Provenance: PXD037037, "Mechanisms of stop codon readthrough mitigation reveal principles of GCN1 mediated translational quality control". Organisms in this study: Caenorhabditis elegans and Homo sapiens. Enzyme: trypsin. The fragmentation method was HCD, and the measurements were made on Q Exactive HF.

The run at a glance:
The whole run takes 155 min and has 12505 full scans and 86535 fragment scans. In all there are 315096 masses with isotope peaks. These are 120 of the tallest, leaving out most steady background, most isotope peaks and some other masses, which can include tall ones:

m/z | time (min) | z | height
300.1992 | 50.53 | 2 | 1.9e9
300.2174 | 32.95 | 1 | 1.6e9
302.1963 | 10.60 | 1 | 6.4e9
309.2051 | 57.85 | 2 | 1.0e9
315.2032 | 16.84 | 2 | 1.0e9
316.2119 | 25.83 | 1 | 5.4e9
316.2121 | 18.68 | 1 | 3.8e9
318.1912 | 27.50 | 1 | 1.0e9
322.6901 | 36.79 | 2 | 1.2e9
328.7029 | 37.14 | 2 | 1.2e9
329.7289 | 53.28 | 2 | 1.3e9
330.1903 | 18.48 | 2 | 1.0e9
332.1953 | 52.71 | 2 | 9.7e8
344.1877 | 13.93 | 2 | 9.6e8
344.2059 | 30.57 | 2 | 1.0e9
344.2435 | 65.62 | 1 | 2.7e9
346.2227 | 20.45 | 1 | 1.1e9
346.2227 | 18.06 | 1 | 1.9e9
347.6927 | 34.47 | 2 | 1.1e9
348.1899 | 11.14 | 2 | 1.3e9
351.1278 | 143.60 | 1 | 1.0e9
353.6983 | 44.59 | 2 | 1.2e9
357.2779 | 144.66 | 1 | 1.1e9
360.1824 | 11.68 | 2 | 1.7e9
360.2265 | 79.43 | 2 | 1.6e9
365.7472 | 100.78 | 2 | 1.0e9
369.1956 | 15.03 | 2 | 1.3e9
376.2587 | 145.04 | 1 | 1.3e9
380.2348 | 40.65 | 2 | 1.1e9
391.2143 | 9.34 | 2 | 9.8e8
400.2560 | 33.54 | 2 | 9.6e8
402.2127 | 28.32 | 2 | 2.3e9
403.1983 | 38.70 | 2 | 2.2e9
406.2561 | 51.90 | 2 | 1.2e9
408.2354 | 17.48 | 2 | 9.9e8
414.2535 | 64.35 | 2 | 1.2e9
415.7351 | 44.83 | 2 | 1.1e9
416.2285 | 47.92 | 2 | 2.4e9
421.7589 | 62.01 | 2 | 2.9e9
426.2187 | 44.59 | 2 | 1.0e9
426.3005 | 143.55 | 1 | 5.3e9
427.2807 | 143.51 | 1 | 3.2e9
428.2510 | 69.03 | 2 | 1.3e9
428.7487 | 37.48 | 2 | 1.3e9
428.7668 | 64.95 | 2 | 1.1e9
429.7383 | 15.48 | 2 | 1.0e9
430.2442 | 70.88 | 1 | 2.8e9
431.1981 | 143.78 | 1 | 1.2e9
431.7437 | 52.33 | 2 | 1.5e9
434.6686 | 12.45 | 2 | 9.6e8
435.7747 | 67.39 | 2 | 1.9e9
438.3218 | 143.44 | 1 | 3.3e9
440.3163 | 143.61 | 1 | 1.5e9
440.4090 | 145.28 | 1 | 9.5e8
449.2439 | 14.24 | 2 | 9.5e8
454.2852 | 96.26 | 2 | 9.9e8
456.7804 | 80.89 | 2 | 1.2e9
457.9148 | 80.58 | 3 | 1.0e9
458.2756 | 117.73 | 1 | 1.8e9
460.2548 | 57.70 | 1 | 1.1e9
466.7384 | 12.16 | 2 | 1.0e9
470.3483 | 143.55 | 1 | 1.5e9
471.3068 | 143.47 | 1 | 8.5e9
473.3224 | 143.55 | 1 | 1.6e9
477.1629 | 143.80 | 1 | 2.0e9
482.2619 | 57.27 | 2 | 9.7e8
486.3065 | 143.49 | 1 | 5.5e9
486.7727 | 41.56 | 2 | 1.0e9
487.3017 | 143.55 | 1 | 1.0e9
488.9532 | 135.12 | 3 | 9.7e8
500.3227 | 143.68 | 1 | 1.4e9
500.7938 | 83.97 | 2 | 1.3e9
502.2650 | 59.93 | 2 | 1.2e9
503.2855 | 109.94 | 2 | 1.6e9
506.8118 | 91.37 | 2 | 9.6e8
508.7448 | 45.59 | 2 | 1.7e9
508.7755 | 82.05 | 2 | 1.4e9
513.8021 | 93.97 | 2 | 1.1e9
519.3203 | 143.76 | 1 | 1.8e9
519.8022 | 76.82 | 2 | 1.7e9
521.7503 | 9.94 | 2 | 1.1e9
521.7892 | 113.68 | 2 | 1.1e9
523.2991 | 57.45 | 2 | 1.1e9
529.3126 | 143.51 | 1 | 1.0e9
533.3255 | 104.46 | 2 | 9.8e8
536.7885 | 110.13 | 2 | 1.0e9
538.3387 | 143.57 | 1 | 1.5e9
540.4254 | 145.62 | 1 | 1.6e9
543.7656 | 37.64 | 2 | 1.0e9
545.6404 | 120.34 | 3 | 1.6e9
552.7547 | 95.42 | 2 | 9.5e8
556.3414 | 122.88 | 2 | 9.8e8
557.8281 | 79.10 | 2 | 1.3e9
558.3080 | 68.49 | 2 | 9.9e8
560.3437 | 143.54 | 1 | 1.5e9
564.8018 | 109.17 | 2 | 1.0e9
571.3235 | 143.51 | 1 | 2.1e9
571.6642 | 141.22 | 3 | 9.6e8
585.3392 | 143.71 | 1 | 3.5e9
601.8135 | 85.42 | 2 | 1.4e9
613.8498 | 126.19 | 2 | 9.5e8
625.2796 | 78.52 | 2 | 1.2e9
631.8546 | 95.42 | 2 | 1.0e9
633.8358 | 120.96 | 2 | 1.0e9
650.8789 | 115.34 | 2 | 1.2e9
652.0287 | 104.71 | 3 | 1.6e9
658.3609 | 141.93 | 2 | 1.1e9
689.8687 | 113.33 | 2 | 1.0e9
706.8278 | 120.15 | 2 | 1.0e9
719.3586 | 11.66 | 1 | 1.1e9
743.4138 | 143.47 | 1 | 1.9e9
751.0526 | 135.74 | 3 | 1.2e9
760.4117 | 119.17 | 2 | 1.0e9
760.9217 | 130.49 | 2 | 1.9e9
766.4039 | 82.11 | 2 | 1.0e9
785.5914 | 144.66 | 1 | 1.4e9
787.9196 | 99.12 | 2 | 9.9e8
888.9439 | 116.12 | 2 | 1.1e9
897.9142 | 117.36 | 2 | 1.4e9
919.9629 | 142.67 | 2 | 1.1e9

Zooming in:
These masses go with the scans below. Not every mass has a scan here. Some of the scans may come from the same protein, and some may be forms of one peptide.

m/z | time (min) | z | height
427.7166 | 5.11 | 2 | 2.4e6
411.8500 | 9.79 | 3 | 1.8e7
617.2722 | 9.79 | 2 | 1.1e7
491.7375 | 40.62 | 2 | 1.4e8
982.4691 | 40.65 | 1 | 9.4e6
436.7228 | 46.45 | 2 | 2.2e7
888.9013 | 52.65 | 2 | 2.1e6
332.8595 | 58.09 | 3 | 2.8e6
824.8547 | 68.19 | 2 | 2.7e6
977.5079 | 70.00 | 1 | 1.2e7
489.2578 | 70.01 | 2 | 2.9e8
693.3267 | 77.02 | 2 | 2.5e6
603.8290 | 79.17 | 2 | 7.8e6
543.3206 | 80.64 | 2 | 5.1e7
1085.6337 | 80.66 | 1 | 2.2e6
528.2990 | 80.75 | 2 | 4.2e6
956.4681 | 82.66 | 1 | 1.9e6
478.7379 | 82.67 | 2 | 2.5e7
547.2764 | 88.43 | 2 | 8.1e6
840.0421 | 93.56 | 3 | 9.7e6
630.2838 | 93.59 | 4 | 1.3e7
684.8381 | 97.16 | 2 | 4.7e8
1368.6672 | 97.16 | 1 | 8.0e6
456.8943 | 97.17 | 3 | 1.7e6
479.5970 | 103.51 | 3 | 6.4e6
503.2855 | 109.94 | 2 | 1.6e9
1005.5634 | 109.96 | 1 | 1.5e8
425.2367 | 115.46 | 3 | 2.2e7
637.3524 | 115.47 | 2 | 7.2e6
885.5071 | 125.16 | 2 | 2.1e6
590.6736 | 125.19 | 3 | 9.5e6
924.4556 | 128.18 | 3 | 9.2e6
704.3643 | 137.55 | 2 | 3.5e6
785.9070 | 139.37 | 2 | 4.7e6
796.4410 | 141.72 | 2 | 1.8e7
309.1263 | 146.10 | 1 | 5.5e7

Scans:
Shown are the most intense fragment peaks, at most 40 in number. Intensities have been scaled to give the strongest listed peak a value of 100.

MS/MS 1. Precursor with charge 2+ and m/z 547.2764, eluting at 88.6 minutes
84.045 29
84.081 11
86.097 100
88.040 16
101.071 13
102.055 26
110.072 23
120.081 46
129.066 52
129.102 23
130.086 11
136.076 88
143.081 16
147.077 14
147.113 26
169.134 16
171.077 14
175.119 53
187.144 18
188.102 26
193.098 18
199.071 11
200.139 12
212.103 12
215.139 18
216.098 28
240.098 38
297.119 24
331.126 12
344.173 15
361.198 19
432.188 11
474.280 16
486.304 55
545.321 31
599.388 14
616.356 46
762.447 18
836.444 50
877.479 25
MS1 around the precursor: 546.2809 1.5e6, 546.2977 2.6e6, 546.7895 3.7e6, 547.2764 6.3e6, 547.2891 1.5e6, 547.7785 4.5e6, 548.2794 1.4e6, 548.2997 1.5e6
Fragment annotation:
175.119: y(1)
361.198: y(2)
474.280: y(3)
545.321: y(4)
616.356: y(5)
836.444: y(7)
344.173: y(2)-17
240.098: b(2)-18
297.119: b(3)-18
102.055: a(1)
143.081: int(AA)
84.045: imm E-18
86.097: imm L/I
101.071: imm Q
136.076: imm Y
Top candidate: EQGYAALWR
Match confidence: confident
Other possibilities: none
Protein: a variant or close relative of ADP/ATP translocase (ant-1.1, O45865)
Apparently also in the isolation window: NTDYIPTLR (2+), giving b(2) 216.098, b(3) 331.126, y(4) 486.304, y(5) 599.388, y(6) 762.447, y(7) 877.479

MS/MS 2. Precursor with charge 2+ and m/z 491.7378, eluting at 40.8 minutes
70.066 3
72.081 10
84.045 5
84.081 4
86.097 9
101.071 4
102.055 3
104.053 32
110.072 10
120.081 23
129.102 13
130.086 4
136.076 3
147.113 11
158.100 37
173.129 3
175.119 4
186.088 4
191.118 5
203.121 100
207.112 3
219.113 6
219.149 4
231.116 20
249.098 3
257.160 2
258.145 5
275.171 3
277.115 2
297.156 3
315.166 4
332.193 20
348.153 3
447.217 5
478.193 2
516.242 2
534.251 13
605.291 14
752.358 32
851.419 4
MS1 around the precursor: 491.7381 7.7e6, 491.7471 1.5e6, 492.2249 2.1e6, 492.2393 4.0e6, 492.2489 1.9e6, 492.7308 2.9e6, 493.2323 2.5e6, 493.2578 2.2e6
Fragment annotation:
147.113: y(1)
275.171: y(2)
332.193: y(3)
447.217: y(4)
534.251: y(5)
605.291: y(6)
752.358: y(7)
851.419: y(8)
231.116: b(2)
129.102: y(1)-18
130.086: y(1)-17
257.160: y(2)-18
258.145: y(2)-17
315.166: y(3)-17
516.242: y(5)-18
203.121: a(2)
186.088: int(GQ)
191.118: int(FA-28)
219.113: int(FA)
72.081: imm V
84.045: imm Q-17
84.081: imm K-17
101.071: imm Q
104.053: imm M
120.081: imm F
Top candidate: MVFASDGQK
Match confidence: confident
Other possibilities: none
Protein: ADP/ATP translocase (ant-1.1, O45865)

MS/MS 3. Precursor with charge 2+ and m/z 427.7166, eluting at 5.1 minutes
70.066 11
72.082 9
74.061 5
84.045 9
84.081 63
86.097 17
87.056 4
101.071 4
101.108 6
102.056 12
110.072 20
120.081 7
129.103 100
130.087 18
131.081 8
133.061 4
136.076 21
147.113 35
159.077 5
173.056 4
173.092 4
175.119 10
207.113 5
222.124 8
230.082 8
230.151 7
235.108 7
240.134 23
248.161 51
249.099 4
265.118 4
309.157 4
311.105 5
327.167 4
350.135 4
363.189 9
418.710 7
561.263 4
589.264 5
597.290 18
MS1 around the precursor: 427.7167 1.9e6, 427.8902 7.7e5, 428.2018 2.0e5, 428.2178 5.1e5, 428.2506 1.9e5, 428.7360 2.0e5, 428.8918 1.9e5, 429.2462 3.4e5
Fragment annotation:
147.113: y(1)
248.161: y(2)
363.189: y(3)
597.290: y(5)
129.103: y(1)-18
130.087: y(1)-17
240.134: b(2)-18
327.167: b(3)-18
589.264: b(5)-18
102.056: a(1)
230.151: a(2)
418.710: prec-18^2
350.135: int(SFD)
74.061: imm T
84.045: imm E-18
84.081: imm K-17
101.108: imm K
120.081: imm F
Top candidate: EKSFDTK
Match confidence: confident
Other possibilities: none
Protein: ADP/ATP translocase (ant-1.1, O45865)

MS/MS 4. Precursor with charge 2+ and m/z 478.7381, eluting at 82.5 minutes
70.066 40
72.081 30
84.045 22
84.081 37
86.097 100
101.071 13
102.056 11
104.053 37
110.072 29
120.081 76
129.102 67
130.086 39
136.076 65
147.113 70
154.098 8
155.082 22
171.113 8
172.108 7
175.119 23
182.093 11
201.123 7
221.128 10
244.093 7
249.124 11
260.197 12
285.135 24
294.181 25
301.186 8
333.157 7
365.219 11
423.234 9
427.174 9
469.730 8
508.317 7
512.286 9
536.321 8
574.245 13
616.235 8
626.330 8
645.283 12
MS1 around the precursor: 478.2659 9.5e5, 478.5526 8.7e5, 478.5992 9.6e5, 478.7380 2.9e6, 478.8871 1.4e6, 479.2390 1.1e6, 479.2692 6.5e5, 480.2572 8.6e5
Fragment annotation:
147.113: y(1)
294.181: y(2)
365.219: y(3)
512.286: y(4)
626.330: y(5)
129.102: y(1)-18
130.086: y(1)-17
182.093: b(2)-18
427.174: b(4)-18
574.245: b(5)-18
645.283: b(6)-18
101.071: a(1)
172.108: a(2)
469.730: prec-18^2
333.157: int(NFA)
84.045: imm Q-17
84.081: imm K-17
104.053: imm M
120.081: imm F
Top candidate: QAMNFAFK
Match confidence: confident
Other possibilities: none
Protein: ADP/ATP translocase (ant-1.1, O45865)

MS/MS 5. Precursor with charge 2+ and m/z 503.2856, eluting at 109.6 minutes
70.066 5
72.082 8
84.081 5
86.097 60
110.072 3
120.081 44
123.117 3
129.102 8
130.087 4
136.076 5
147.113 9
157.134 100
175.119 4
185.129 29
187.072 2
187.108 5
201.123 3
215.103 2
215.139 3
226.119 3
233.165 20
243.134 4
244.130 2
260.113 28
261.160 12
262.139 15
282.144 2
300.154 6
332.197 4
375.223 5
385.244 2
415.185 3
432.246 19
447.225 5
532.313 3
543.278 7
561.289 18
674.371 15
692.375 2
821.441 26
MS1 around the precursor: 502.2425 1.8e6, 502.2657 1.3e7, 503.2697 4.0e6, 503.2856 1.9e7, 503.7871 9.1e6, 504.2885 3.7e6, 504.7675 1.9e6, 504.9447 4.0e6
Fragment annotation:
147.113: y(1)
262.139: y(2)
375.223: y(3)
432.246: y(4)
561.289: y(5)
674.371: y(6)
821.441: y(7)
185.129: b(2)
332.197: b(3)
129.102: y(1)-18
130.087: y(1)-17
244.130: y(2)-18
543.278: y(5)-18
157.134: a(2)
187.072: int(EG)
215.139: int(LE-28)
233.165: int(IF-28)
243.134: int(LE)
261.160: int(IF)
282.144: int(LEG-18)
300.154: int(LEG)
415.185: int(EGLD)
447.225: int(FLEG)
84.081: imm K-17
86.097: imm L/I
120.081: imm F
Top candidate: AIFLEGLDK
Match confidence: confident
Other possibilities: none
Protein: ADP/ATP translocase (ant-1.1, O45865)

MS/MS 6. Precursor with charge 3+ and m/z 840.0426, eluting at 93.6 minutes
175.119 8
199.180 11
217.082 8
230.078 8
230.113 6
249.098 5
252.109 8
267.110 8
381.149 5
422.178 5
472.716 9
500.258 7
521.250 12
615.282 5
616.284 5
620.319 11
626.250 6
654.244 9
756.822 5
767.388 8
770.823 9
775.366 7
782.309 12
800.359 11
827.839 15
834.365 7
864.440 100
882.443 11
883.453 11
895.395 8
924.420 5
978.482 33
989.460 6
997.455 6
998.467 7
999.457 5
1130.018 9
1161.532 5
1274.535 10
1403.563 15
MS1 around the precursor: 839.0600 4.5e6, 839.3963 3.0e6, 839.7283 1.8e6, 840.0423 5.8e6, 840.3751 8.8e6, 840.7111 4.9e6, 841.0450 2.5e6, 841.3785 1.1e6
Fragment annotation:
175.119: y(1)
422.178: y(3)
521.250: y(4)
620.319: y(5)
767.388: y(6)
864.440: y(7)
978.482: y(8)
230.078: b(2)
654.244: b(6)
782.309: b(7)
895.395: b(8)
1274.535: b(11)
1403.563: b(12)
770.823: b(13)^2
827.839: b(14)^2
924.420: y(15)-17^2
626.250: a(6)
834.365: prec-17^3
217.082: int(TD)
249.098: int(EH-18)
252.109: int(HN)
267.110: int(EH)
381.149: int(EHN)
Top candidate: DNTDAHQLTYDEHNPFVVC[Carbamidomethyl]SR
Match confidence: confident
Other possibilities: none
Protein: Coatomer subunit alpha (copa-1, Q9N4H7)
Apparently also in the isolation window: SPSHLDYPISEQYDGPLDSTHR (3+), giving y(4) 500.258, y(5) 615.282, b(7) 800.359, y(8) 882.443

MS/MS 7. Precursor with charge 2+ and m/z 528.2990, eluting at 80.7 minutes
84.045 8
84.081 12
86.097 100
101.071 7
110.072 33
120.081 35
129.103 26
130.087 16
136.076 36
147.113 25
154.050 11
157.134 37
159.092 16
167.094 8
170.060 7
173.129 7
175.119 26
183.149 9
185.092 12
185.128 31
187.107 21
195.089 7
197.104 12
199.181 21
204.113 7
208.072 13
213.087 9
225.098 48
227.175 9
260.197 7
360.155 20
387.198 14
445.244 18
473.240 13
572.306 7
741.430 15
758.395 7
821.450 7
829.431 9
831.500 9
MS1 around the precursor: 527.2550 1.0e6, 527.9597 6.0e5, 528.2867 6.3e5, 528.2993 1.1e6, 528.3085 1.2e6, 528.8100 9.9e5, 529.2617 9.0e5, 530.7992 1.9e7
Fragment annotation:
147.113: y(1)
260.197: y(2)
831.500: y(7)
225.098: b(2)
129.103: y(1)-18
130.087: y(1)-17
197.104: a(2)
360.155: int(PDF)
473.240: int(PDFI)
572.306: int(PDFIV)
84.081: imm K-17
86.097: imm L/I
110.072: imm H
120.081: imm F
Top candidate: SHPDFIVLK
Match confidence: probable
Other possibilities: none
Protein: Lamin (CELE_F10C1.9, A0A078BPH9)

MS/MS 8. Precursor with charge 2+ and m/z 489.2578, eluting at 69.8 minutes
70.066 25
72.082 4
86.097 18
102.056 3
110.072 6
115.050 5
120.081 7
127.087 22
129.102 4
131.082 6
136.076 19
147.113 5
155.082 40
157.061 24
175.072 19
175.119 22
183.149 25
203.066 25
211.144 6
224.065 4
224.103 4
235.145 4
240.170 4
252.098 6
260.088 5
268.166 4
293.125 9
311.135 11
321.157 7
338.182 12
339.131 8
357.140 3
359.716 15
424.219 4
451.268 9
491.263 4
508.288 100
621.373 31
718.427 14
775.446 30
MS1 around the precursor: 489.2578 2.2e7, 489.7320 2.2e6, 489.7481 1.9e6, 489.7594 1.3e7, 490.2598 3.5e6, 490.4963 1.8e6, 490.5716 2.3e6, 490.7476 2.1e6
Fragment annotation:
175.119: y(1)
338.182: y(2)
451.268: y(3)
508.288: y(4)
621.373: y(5)
718.427: y(6)
359.716: y(6)^2
775.446: y(7)
203.066: b(2)
260.088: b(3)
357.140: b(4)
321.157: y(2)-17
491.263: y(4)-17
339.131: b(4)-18
175.072: a(2)
127.087: int(GP-28)
155.082: int(GP)
183.149: int(PI-28)
211.144: int(PI)
268.166: int(GPI)
70.066: imm P
86.097: imm L/I
136.076: imm Y
Top candidate: SDGPIGLYR
Match confidence: confident
Other possibilities: none
Protein: ADP/ATP translocase (ant-1.1, O45865)

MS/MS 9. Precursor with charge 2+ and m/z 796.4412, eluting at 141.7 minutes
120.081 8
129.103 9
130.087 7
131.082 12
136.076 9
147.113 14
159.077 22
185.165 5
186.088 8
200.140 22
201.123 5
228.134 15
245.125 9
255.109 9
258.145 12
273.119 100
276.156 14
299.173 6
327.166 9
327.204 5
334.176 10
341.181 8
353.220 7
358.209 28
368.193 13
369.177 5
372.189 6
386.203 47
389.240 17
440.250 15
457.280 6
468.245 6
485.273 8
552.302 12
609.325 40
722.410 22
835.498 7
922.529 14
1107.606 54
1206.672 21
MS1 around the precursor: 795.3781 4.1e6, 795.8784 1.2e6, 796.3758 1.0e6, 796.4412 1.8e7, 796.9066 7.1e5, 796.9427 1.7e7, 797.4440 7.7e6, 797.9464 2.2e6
Fragment annotation:
147.113: y(1)
276.156: y(2)
389.240: y(3)
552.302: y(4)
609.325: y(5)
722.410: y(6)
835.498: y(7)
922.529: y(8)
1107.606: y(10)
1206.672: y(11)
159.077: b(2)
273.119: b(3)
386.203: b(4)
485.273: b(5)
129.103: y(1)-18
130.087: y(1)-17
258.145: y(2)-18
255.109: b(3)-18
368.193: b(4)-18
369.177: b(4)-17
468.245: b(5)-17
131.082: a(2)
245.125: a(3)
358.209: a(4)
457.280: a(5)
186.088: int(AN)
200.140: int(NL-28)
201.123: int(SI)
228.134: int(NL)
299.173: int(ANL)
327.204: int(NLV)
334.176: int(IGY)
372.189: int(VGQS)
136.076: imm Y
Top candidate: SANLVGQSIIGYLEK
Match confidence: confident
Other possibilities: none
Protein: Coatomer subunit alpha (copa-1, Q9N4H7)

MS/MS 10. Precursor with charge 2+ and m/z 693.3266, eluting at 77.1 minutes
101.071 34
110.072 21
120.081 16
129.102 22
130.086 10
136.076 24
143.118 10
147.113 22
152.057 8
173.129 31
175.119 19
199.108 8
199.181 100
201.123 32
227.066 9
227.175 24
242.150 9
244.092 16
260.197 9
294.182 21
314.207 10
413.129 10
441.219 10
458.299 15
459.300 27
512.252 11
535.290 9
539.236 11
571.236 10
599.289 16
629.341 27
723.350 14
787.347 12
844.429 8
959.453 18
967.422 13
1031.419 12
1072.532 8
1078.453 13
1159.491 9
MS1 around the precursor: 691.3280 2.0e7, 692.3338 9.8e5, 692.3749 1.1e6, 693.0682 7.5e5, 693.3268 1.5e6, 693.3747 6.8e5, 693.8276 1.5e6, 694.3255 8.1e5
Fragment annotation:
147.113: y(1)
294.182: y(2)
441.219: y(3)
512.252: y(4)
599.289: y(5)
787.347: y(7)
1031.419: y(9)
1159.491: y(10)
227.175: b(2)
129.102: y(1)-18
130.086: y(1)-17
535.290: y(5)-64
723.350: y(7)-64
967.422: y(9)-64
571.236: y(10)-18^2
199.181: a(2)
101.071: imm Q
120.081: imm F
Top candidate: IIQN[Deamidated]EGMSAM[Oxidation]FK
Match confidence: probable
Other possibilities: none
Protein: ADP/ATP translocase (ant-1.1, O45865)

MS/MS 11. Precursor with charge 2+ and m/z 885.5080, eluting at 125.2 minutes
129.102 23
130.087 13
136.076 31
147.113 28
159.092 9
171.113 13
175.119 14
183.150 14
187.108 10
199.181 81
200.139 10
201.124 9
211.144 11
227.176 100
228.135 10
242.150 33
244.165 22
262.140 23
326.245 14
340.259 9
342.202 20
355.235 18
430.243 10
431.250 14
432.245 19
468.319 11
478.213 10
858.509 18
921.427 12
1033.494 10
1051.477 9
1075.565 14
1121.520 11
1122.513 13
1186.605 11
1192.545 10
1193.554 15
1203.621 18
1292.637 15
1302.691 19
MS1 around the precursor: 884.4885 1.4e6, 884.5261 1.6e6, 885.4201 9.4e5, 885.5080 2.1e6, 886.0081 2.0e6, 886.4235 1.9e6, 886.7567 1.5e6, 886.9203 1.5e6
Fragment annotation:
147.113: y(1)
262.140: y(2)
432.245: y(4)
1075.565: y(10)
1203.621: y(11)
1302.691: y(12)
227.176: b(2)
340.259: b(3)
468.319: b(4)
129.102: y(1)-18
130.087: y(1)-17
1186.605: y(11)-17
199.181: a(2)
171.113: int(AV)
200.139: int(QV-28)
228.135: int(QV)
242.150: int(LQ)
355.235: int(LLQ)
Top candidate: LLLQVQDASK[Carboxymethyl]AIAVDK
Match confidence: likely
Other possibilities: none
Protein: ADP/ATP translocase (ant-1.1, O45865), if the peptide is right

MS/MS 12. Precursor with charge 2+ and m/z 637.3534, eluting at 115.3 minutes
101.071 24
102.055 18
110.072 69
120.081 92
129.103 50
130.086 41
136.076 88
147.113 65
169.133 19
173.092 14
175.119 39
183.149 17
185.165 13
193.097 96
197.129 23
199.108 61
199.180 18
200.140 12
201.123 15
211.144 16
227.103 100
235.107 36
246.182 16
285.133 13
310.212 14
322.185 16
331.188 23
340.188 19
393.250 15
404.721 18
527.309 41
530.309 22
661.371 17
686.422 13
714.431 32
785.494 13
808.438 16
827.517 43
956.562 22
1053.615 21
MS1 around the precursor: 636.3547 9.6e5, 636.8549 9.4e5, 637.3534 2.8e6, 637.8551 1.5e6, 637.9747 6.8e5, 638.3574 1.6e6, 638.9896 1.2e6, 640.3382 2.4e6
Fragment annotation:
147.113: y(1)
246.182: y(2)
393.250: y(3)
530.309: y(4)
714.431: y(6)
827.517: y(7)
956.562: y(8)
1053.615: y(9)
527.309: y(9)^2
129.103: y(1)-18
130.086: y(1)-17
193.097: a(2)
199.108: int(PE-28)
227.103: int(PE)
285.133: int(HF)
340.188: int(PEI)
661.371: int(PEIALH)
102.055: imm E
110.072: imm H
120.081: imm F
136.076: imm Y
Top candidate: GYPEIALHFVK
Match confidence: confident
Other possibilities: none
Protein: Coatomer subunit alpha (copa-1, Q9N4H7)

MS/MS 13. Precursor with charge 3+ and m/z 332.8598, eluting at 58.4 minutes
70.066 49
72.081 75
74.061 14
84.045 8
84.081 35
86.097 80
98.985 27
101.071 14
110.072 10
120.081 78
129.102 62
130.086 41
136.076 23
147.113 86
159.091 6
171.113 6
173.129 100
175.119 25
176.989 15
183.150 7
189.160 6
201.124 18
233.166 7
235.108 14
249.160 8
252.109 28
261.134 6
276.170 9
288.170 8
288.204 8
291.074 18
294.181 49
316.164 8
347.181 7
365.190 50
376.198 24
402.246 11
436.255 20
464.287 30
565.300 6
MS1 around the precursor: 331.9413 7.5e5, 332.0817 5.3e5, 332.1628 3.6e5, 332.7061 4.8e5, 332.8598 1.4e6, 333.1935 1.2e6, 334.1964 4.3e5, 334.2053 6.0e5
Fragment annotation:
147.113: y(1)
74.061: y(1)^2
294.181: y(2)
436.255: y(4)
249.160: y(7)^3
252.109: b(2)
365.190: b(3)
129.102: y(1)-18
130.086: y(1)-17
276.170: y(2)-18
347.181: b(3)-18
171.113: int(VA)
70.066: imm P
72.081: imm V
84.081: imm K-17
86.097: imm L/I
110.072: imm H
120.081: imm F
Top candidate: NHLPVAAFK
Match confidence: probable
Other possibilities: none
Protein: Coatomer subunit alpha (copa-1, Q9N4H7)

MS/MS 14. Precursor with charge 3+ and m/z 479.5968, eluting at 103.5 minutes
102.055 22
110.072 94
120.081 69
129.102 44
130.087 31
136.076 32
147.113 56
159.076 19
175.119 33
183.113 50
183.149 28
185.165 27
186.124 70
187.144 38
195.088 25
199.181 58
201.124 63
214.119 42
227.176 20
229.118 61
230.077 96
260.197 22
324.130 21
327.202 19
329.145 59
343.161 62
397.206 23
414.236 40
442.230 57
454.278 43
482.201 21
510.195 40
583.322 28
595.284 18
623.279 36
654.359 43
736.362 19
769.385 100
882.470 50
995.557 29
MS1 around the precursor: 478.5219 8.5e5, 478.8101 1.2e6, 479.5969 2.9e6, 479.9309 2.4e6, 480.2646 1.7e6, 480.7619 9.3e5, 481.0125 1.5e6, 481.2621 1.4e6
Fragment annotation:
147.113: y(1)
260.197: y(2)
454.278: y(4)
583.322: y(5)
654.359: y(6)
769.385: y(7)
882.470: y(8)
995.557: y(9)
229.118: b(2)
343.161: b(3)
442.230: b(4)
129.102: y(1)-18
130.087: y(1)-17
201.124: a(2)
414.236: a(4)
186.124: int(NV-28)
195.088: int(GH)
199.181: int(LI-28)
214.119: int(NV)
227.176: int(LI)
230.077: int(DN)
324.130: int(EGH)
327.202: int(NVL)
329.145: int(DNV)
102.055: imm E
110.072: imm H
Top candidate: LDNVLIDAEGHIK
Match confidence: confident
Other possibilities: none
Protein: Protein kinase C-like 3 (pkc-3, Q19266)

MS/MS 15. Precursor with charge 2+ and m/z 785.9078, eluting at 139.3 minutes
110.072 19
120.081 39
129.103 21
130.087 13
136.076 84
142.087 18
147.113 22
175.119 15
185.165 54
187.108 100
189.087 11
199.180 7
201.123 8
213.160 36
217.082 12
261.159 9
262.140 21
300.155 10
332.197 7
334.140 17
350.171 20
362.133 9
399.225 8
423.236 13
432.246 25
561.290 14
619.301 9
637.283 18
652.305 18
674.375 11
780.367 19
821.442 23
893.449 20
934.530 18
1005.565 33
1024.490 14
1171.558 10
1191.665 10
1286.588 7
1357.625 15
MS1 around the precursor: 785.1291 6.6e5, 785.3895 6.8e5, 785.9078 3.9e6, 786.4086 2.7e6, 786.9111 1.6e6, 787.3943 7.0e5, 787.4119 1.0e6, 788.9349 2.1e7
Relative to scan 5, the neutral mass is about 565.24 Da heavier. The peaks in common include scan 5's y(1), y(2), y(4), y(5), y(6) and y(7).
Fragment annotation:
147.113: y(1)
262.140: y(2)
432.246: y(4)
561.290: y(5)
674.375: y(6)
821.442: y(7)
934.530: y(8)
1005.565: y(9)
1191.665: y(10)
217.082: b(2)
637.283: b(5)
129.103: y(1)-18
130.087: y(1)-17
362.133: b(3)-18
189.087: a(2)
261.159: int(IF)
300.155: int(LEG)
332.197: int(AIF)
350.171: int(YK[Carboxymethyl])
120.081: imm F
136.076: imm Y
Top candidate: DTYK[Carboxymethyl]AIFLEGLDK
Match confidence: likely
Other possibilities: none
Protein: ADP/ATP translocase (ant-1.1, O45865), if the peptide is right

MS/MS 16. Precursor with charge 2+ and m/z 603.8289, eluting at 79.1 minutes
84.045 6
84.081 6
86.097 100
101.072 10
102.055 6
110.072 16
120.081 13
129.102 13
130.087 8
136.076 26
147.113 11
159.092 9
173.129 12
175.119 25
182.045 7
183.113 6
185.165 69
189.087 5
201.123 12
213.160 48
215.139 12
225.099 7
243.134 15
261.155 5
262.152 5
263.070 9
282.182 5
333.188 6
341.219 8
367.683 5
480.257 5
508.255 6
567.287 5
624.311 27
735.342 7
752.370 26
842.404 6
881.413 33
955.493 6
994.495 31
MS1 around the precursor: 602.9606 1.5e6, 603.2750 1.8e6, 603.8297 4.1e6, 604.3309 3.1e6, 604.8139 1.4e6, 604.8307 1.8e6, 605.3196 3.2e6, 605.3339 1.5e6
Fragment annotation:
175.119: y(1)
262.152: y(2)
333.188: y(3)
480.257: y(4)
567.287: y(5)
624.311: y(6)
752.370: y(7)
881.413: y(8)
994.495: y(9)
213.160: b(2)
735.342: y(7)-17
367.683: y(7)-18^2
185.165: a(2)
215.139: int(IE-28)
243.134: int(IE)
84.045: imm E-18
86.097: imm L/I
101.072: imm Q
102.055: imm E
120.081: imm F
Top candidate: LVIEQGSFASR
Match confidence: confident
Other possibilities: none
Protein: Phospholipid/glycerol acyltransferase domain-containing protein (acl-14, A0A486WXW2)

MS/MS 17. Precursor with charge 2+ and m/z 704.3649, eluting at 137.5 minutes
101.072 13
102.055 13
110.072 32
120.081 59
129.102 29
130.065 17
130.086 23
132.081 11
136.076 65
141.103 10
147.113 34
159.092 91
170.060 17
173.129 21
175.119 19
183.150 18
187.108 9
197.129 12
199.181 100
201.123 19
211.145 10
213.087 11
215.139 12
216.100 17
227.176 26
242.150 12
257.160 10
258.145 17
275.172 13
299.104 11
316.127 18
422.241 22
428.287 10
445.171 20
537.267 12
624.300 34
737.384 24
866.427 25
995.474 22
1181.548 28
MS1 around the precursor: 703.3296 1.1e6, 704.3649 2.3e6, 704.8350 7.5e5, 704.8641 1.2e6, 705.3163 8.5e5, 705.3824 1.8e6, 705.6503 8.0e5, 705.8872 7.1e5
Fragment annotation:
147.113: y(1)
275.172: y(2)
422.241: y(3)
537.267: y(4)
624.300: y(5)
737.384: y(6)
866.427: y(7)
995.474: y(8)
1181.548: y(9)
227.176: b(2)
129.102: y(1)-18
130.086: y(1)-17
257.160: y(2)-18
258.145: y(2)-17
199.181: a(2)
173.129: int(IS-28)
201.123: int(IS)
316.127: int(WE)
445.171: int(WEE)
101.072: imm Q
102.055: imm E
120.081: imm F
159.092: imm W
Top candidate: IIWEEISDFQK
Match confidence: confident
Other possibilities: none
Protein: Mitogen-activated protein kinase pmk-1 (pmk-1, Q17446)

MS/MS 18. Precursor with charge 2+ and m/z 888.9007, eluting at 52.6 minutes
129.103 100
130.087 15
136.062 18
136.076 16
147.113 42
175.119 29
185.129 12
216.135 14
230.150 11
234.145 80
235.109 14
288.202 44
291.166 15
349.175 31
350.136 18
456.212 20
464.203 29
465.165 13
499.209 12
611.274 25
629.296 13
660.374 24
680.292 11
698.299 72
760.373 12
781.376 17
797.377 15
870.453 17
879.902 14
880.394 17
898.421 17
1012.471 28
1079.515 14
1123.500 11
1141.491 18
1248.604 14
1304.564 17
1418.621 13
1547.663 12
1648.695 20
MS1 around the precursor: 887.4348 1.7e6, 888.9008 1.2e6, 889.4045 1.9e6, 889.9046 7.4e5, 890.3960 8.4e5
Fragment annotation:
147.113: y(1)
234.145: y(2)
349.175: y(3)
464.203: y(4)
611.274: y(5)
698.299: y(6)
797.377: y(7)
898.421: y(8)
1012.471: y(9)
1141.491: y(10)
1304.564: y(11)
1418.621: y(12)
1547.663: y(13)
1648.695: y(14)
230.150: b(2)
1079.515: b(9)
129.103: y(1)-18
130.087: y(1)-17
216.135: y(2)-18
680.292: y(6)-18
1123.500: y(10)-18
456.212: b(4)-17
879.902: prec-18^2
880.394: prec-17^2
235.109: int(SF)
350.136: int(SFD)
465.165: int(SFDD)
136.076: imm Y
Top candidate: KTENYENTVSFDDSK
Match confidence: confident
Other possibilities: none
Protein: Putative rRNA methyltransferase (CELE_H06I04.3, Q9N5N9)

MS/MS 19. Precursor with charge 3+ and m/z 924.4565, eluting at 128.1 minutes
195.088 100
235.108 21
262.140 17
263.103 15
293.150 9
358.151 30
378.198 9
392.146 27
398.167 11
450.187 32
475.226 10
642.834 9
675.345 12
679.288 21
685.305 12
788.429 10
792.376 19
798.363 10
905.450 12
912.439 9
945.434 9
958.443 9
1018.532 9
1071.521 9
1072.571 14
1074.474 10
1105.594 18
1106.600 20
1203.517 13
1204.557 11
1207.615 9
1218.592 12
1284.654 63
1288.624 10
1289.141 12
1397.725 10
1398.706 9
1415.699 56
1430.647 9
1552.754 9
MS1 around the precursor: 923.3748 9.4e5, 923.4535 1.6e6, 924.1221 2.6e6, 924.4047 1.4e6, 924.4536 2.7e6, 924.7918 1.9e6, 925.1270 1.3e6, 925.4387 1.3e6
Fragment annotation:
262.140: y(2)
679.288: y(6)
792.376: y(7)
905.450: y(8)
1018.532: y(9)
1415.699: y(13)
1552.754: y(14)
1288.624: y(23)^2
195.088: b(2)
358.151: b(3)
685.305: b(6)
958.443: b(9)
1071.521: b(10)
1218.592: b(11)
398.167: int(PNAD)
Top candidate: GHYNNVSSVIFHPNADLILSNSEDK as its M+1 isotope
Match confidence: confident
Other possibilities: none
Protein: Coatomer subunit alpha (copa-1, Q9N4H7)

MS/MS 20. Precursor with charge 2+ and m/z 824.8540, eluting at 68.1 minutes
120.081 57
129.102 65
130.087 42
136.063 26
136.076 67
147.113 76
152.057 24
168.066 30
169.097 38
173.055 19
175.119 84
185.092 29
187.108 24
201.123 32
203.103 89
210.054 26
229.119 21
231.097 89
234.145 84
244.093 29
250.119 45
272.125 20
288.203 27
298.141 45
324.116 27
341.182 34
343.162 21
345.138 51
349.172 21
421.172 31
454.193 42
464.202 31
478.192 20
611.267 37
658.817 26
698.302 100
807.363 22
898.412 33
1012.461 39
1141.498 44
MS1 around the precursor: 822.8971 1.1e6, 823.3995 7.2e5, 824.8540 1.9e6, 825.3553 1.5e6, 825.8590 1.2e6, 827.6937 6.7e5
Against scan 18, this peptide measures about 128.09 Da lighter. Shared peaks include that scan's y(2), y(3), y(4), y(5), y(6), y(8), y(9) and y(10).
Fragment annotation:
147.113: y(1)
234.145: y(2)
349.172: y(3)
464.202: y(4)
611.267: y(5)
698.302: y(6)
898.412: y(8)
1012.461: y(9)
1141.498: y(10)
231.097: b(2)
345.138: b(3)
129.102: y(1)-18
130.087: y(1)-17
203.103: a(2)
169.097: int(VS-18)
187.108: int(VS)
201.123: int(TV)
244.093: int(EN)
120.081: imm F
136.076: imm Y
Top candidate: TENYENTVSFDDSK
Match confidence: confident
Other possibilities: none
Protein: Putative rRNA methyltransferase (CELE_H06I04.3, Q9N5N9)

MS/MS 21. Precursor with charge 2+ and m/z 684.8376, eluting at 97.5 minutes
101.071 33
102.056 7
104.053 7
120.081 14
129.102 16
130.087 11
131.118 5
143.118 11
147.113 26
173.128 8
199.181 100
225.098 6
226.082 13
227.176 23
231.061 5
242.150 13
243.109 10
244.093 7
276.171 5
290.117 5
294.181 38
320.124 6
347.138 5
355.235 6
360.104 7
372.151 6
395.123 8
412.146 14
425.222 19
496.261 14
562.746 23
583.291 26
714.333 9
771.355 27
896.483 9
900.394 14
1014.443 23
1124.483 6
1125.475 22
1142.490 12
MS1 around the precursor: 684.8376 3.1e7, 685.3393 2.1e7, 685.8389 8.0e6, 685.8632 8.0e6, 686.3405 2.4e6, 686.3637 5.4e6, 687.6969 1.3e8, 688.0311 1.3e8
Relative to scan 10, the neutral mass is about 16.98 Da lighter. The peaks in common include scan 10's b(2), y(1) and y(2). Moved by the same mass: that scan's y(9) to 1014.443, y(10) to 1142.490.
Fragment annotation:
147.113: y(1)
294.181: y(2)
425.222: y(3)
496.261: y(4)
583.291: y(5)
714.333: y(6)
771.355: y(7)
900.394: y(8)
1014.443: y(9)
1142.490: y(10)
227.176: b(2)
355.235: b(3)
129.102: y(1)-18
130.087: y(1)-17
276.171: y(2)-18
1124.483: y(10)-18
1125.475: y(10)-17
562.746: y(10)-18^2
199.181: a(2)
226.082: int(NE-18)
242.150: int(IQ)
243.109: int(QN)
244.093: int(NE)
290.117: int(MSA)
347.138: int(GMSA)
372.151: int(QNE)
101.071: imm Q
102.056: imm E
104.053: imm M
120.081: imm F
Top candidate: IIQNEGMSAMFK
Match confidence: confident
Other possibilities: none
Protein: ADP/ATP translocase (ant-1.1, O45865)

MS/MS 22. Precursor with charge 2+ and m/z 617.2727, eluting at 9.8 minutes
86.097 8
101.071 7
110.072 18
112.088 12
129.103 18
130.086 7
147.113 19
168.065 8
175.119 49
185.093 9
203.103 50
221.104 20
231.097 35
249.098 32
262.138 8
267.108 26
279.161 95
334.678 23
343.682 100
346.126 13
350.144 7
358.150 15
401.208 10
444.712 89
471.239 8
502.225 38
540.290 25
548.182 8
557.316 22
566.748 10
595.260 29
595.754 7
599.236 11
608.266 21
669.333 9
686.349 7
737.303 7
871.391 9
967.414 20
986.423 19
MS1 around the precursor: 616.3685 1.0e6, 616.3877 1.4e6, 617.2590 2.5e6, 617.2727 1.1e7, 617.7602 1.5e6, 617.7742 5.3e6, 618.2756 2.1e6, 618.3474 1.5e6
Fragment annotation:
175.119: y(1)
557.316: y(4)
343.682: y(5)^2
444.712: y(7)^2
502.225: y(8)^2
566.748: y(9)^2
231.097: b(2)
346.126: b(3)
548.182: b(5)
540.290: y(4)-17
669.333: y(5)-17
334.678: y(5)-18^2
871.391: y(7)-17
986.423: y(8)-17
203.103: a(2)
608.266: prec-18^2
112.088: imm R-17
Top candidate: TEDSDEPRER
Match confidence: confident
Other possibilities: none
Protein: Phospholipid/glycerol acyltransferase domain-containing protein (acl-14, A0A486WXW2)

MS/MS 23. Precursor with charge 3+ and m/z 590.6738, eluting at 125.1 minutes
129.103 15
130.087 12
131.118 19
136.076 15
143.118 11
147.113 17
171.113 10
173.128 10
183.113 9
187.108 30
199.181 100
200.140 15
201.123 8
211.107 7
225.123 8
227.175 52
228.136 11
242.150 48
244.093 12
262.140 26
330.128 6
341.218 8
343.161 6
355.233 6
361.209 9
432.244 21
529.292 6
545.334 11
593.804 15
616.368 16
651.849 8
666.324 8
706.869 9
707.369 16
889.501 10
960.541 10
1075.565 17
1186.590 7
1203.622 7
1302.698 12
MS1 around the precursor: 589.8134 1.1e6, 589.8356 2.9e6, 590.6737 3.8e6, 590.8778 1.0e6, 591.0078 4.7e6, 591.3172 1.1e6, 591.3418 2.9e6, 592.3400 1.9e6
Fragment annotation:
147.113: y(1)
262.140: y(2)
361.209: y(3)
432.244: y(4)
545.334: y(5)
616.368: y(6)
889.501: y(8)
960.541: y(9)
1075.565: y(10)
1203.622: y(11)
1302.698: y(12)
651.849: y(12)^2
227.175: b(2)
129.103: y(1)-18
130.087: y(1)-17
1186.590: y(11)-17
593.804: y(11)-17^2
706.869: y(13)-18^2
707.369: y(13)-17^2
199.181: a(2)
143.118: int(AV-28)
171.113: int(AV)
200.140: int(QV-28)
228.136: int(QV)
242.150: int(LQ)
244.093: int(QD)
341.218: int(LQV)
343.161: int(VQD)
355.233: int(LLQ)
Top candidate: LLLQVQDASK[Carboxymethyl]AIAVDK
Match confidence: likely
Other possibilities: none
Protein: ADP/ATP translocase (ant-1.1, O45865), if the peptide is right

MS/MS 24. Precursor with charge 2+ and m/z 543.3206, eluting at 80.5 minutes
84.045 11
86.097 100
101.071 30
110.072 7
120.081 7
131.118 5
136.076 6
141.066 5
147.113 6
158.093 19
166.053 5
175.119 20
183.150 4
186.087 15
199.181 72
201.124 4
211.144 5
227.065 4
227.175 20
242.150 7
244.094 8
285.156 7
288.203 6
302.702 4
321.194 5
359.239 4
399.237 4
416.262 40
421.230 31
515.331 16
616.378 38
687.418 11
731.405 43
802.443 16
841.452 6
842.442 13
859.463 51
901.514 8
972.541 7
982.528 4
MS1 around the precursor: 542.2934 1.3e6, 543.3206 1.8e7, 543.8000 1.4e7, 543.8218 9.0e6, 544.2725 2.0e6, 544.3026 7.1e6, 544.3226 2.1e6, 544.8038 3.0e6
Fragment annotation:
175.119: y(1)
288.203: y(2)
359.239: y(3)
416.262: y(4)
515.331: y(5)
616.378: y(6)
731.405: y(7)
859.463: y(8)
972.541: y(9)
227.175: b(2)
158.093: y(1)-17
399.237: y(4)-17
841.452: y(8)-18
842.442: y(8)-17
421.230: y(8)-18^2
199.181: a(2)
201.124: int(TV)
242.150: int(LQ)
244.094: int(QD)
84.045: imm Q-17
86.097: imm L/I
101.071: imm Q
Top candidate: LLQDTVGAIR
Match confidence: confident
Other possibilities: none
Protein: Phospholipid/glycerol acyltransferase domain-containing protein (acl-14, A0A486WXW2)
Apparently also in the isolation window: NAVDATLLGGR (2+), giving b(2) 186.087, b(3) 285.156, y(7) 687.418, y(8) 802.443, y(9) 901.514

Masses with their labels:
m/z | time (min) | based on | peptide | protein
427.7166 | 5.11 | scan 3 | EKSFDTK | ant-1.1
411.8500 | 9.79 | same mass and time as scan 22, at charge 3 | TEDSDEPRER | acl-14
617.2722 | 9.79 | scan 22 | TEDSDEPRER | acl-14
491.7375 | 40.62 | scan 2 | MVFASDGQK | ant-1.1
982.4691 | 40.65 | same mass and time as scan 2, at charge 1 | MVFASDGQK | ant-1.1
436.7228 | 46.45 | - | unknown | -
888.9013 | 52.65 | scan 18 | KTENYENTVSFDDSK | Putative rRNA methyltransferase (Q9N5N9)
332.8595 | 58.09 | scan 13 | NHLPVAAFK | copa-1
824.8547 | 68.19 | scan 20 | TENYENTVSFDDSK | Putative rRNA methyltransferase (Q9N5N9)
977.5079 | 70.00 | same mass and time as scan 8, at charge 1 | SDGPIGLYR | ant-1.1
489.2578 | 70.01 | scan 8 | SDGPIGLYR | ant-1.1
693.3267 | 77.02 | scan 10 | IIQN[Deamidated]EGMSAM[Oxidation]FK | ant-1.1
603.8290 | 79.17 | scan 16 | LVIEQGSFASR | acl-14
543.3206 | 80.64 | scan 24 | LLQDTVGAIR | acl-14
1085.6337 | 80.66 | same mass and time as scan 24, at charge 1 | LLQDTVGAIR | acl-14
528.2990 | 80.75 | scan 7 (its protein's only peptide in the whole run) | SHPDFIVLK | Lamin (A0A078BPH9) (rests on one peptide)
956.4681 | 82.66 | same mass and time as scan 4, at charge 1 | QAMNFAFK | ant-1.1
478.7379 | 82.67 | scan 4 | QAMNFAFK | ant-1.1
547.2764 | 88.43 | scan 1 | EQGYAALWR | a variant or close relative of ant-1.1
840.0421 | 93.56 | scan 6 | DNTDAHQLTYDEHNPFVVC[Carbamidomethyl]SR | copa-1
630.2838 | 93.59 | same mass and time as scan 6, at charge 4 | DNTDAHQLTYDEHNPFVVC[Carbamidomethyl]SR | copa-1
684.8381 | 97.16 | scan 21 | IIQNEGMSAMFK | ant-1.1
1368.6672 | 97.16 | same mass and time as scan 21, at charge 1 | IIQNEGMSAMFK | ant-1.1
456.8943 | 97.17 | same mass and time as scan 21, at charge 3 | IIQNEGMSAMFK | ant-1.1
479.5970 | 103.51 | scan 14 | LDNVLIDAEGHIK | pkc-3
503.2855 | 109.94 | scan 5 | AIFLEGLDK | ant-1.1
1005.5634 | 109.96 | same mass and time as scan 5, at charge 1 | AIFLEGLDK | ant-1.1
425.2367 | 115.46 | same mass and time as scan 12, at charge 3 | GYPEIALHFVK | copa-1
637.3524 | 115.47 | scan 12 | GYPEIALHFVK | copa-1
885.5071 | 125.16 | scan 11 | LLLQVQDASK[Carboxymethyl]AIAVDK (uncertain) | ant-1.1, if the peptide is right
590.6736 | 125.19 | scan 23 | LLLQVQDASK[Carboxymethyl]AIAVDK (uncertain) | ant-1.1, if the peptide is right
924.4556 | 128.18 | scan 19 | GHYNNVSSVIFHPNADLILSNSEDK as its M+1 isotope | copa-1
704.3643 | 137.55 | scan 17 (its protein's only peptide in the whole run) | IIWEEISDFQK | pmk-1 (rests on one peptide)
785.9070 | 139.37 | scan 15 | DTYK[Carboxymethyl]AIFLEGLDK (uncertain) | ant-1.1, if the peptide is right
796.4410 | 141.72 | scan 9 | SANLVGQSIIGYLEK | copa-1
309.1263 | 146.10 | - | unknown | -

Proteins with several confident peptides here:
- Scans 1, 2, 3, 4, 5, 8, 10 and 21: 7 peptides of ADP/ATP translocase (ant-1.1, O45865) or of its close relatives. Scans 11, 15 and 23 may belong here too.
- Scans 6, 9, 12, 13 and 19: 5 peptides of Coatomer subunit alpha (copa-1, Q9N4H7). These scans cover residues 249-273, 621-635, 637-647, 1003-1011 and 1160-1180 of its 1232 residues.
- Scans 16, 22 and 24: 3 peptides of Phospholipid/glycerol acyltransferase domain-containing protein (acl-14, A0A486WXW2). These scans cover residues 25-35, 254-263 and 270-279 of its 417 residues.
- Scans 18 and 20: 2 peptides of Putative rRNA methyltransferase (CELE_H06I04.3, Q9N5N9). These scans cover residues 523-537 of its 833 residues.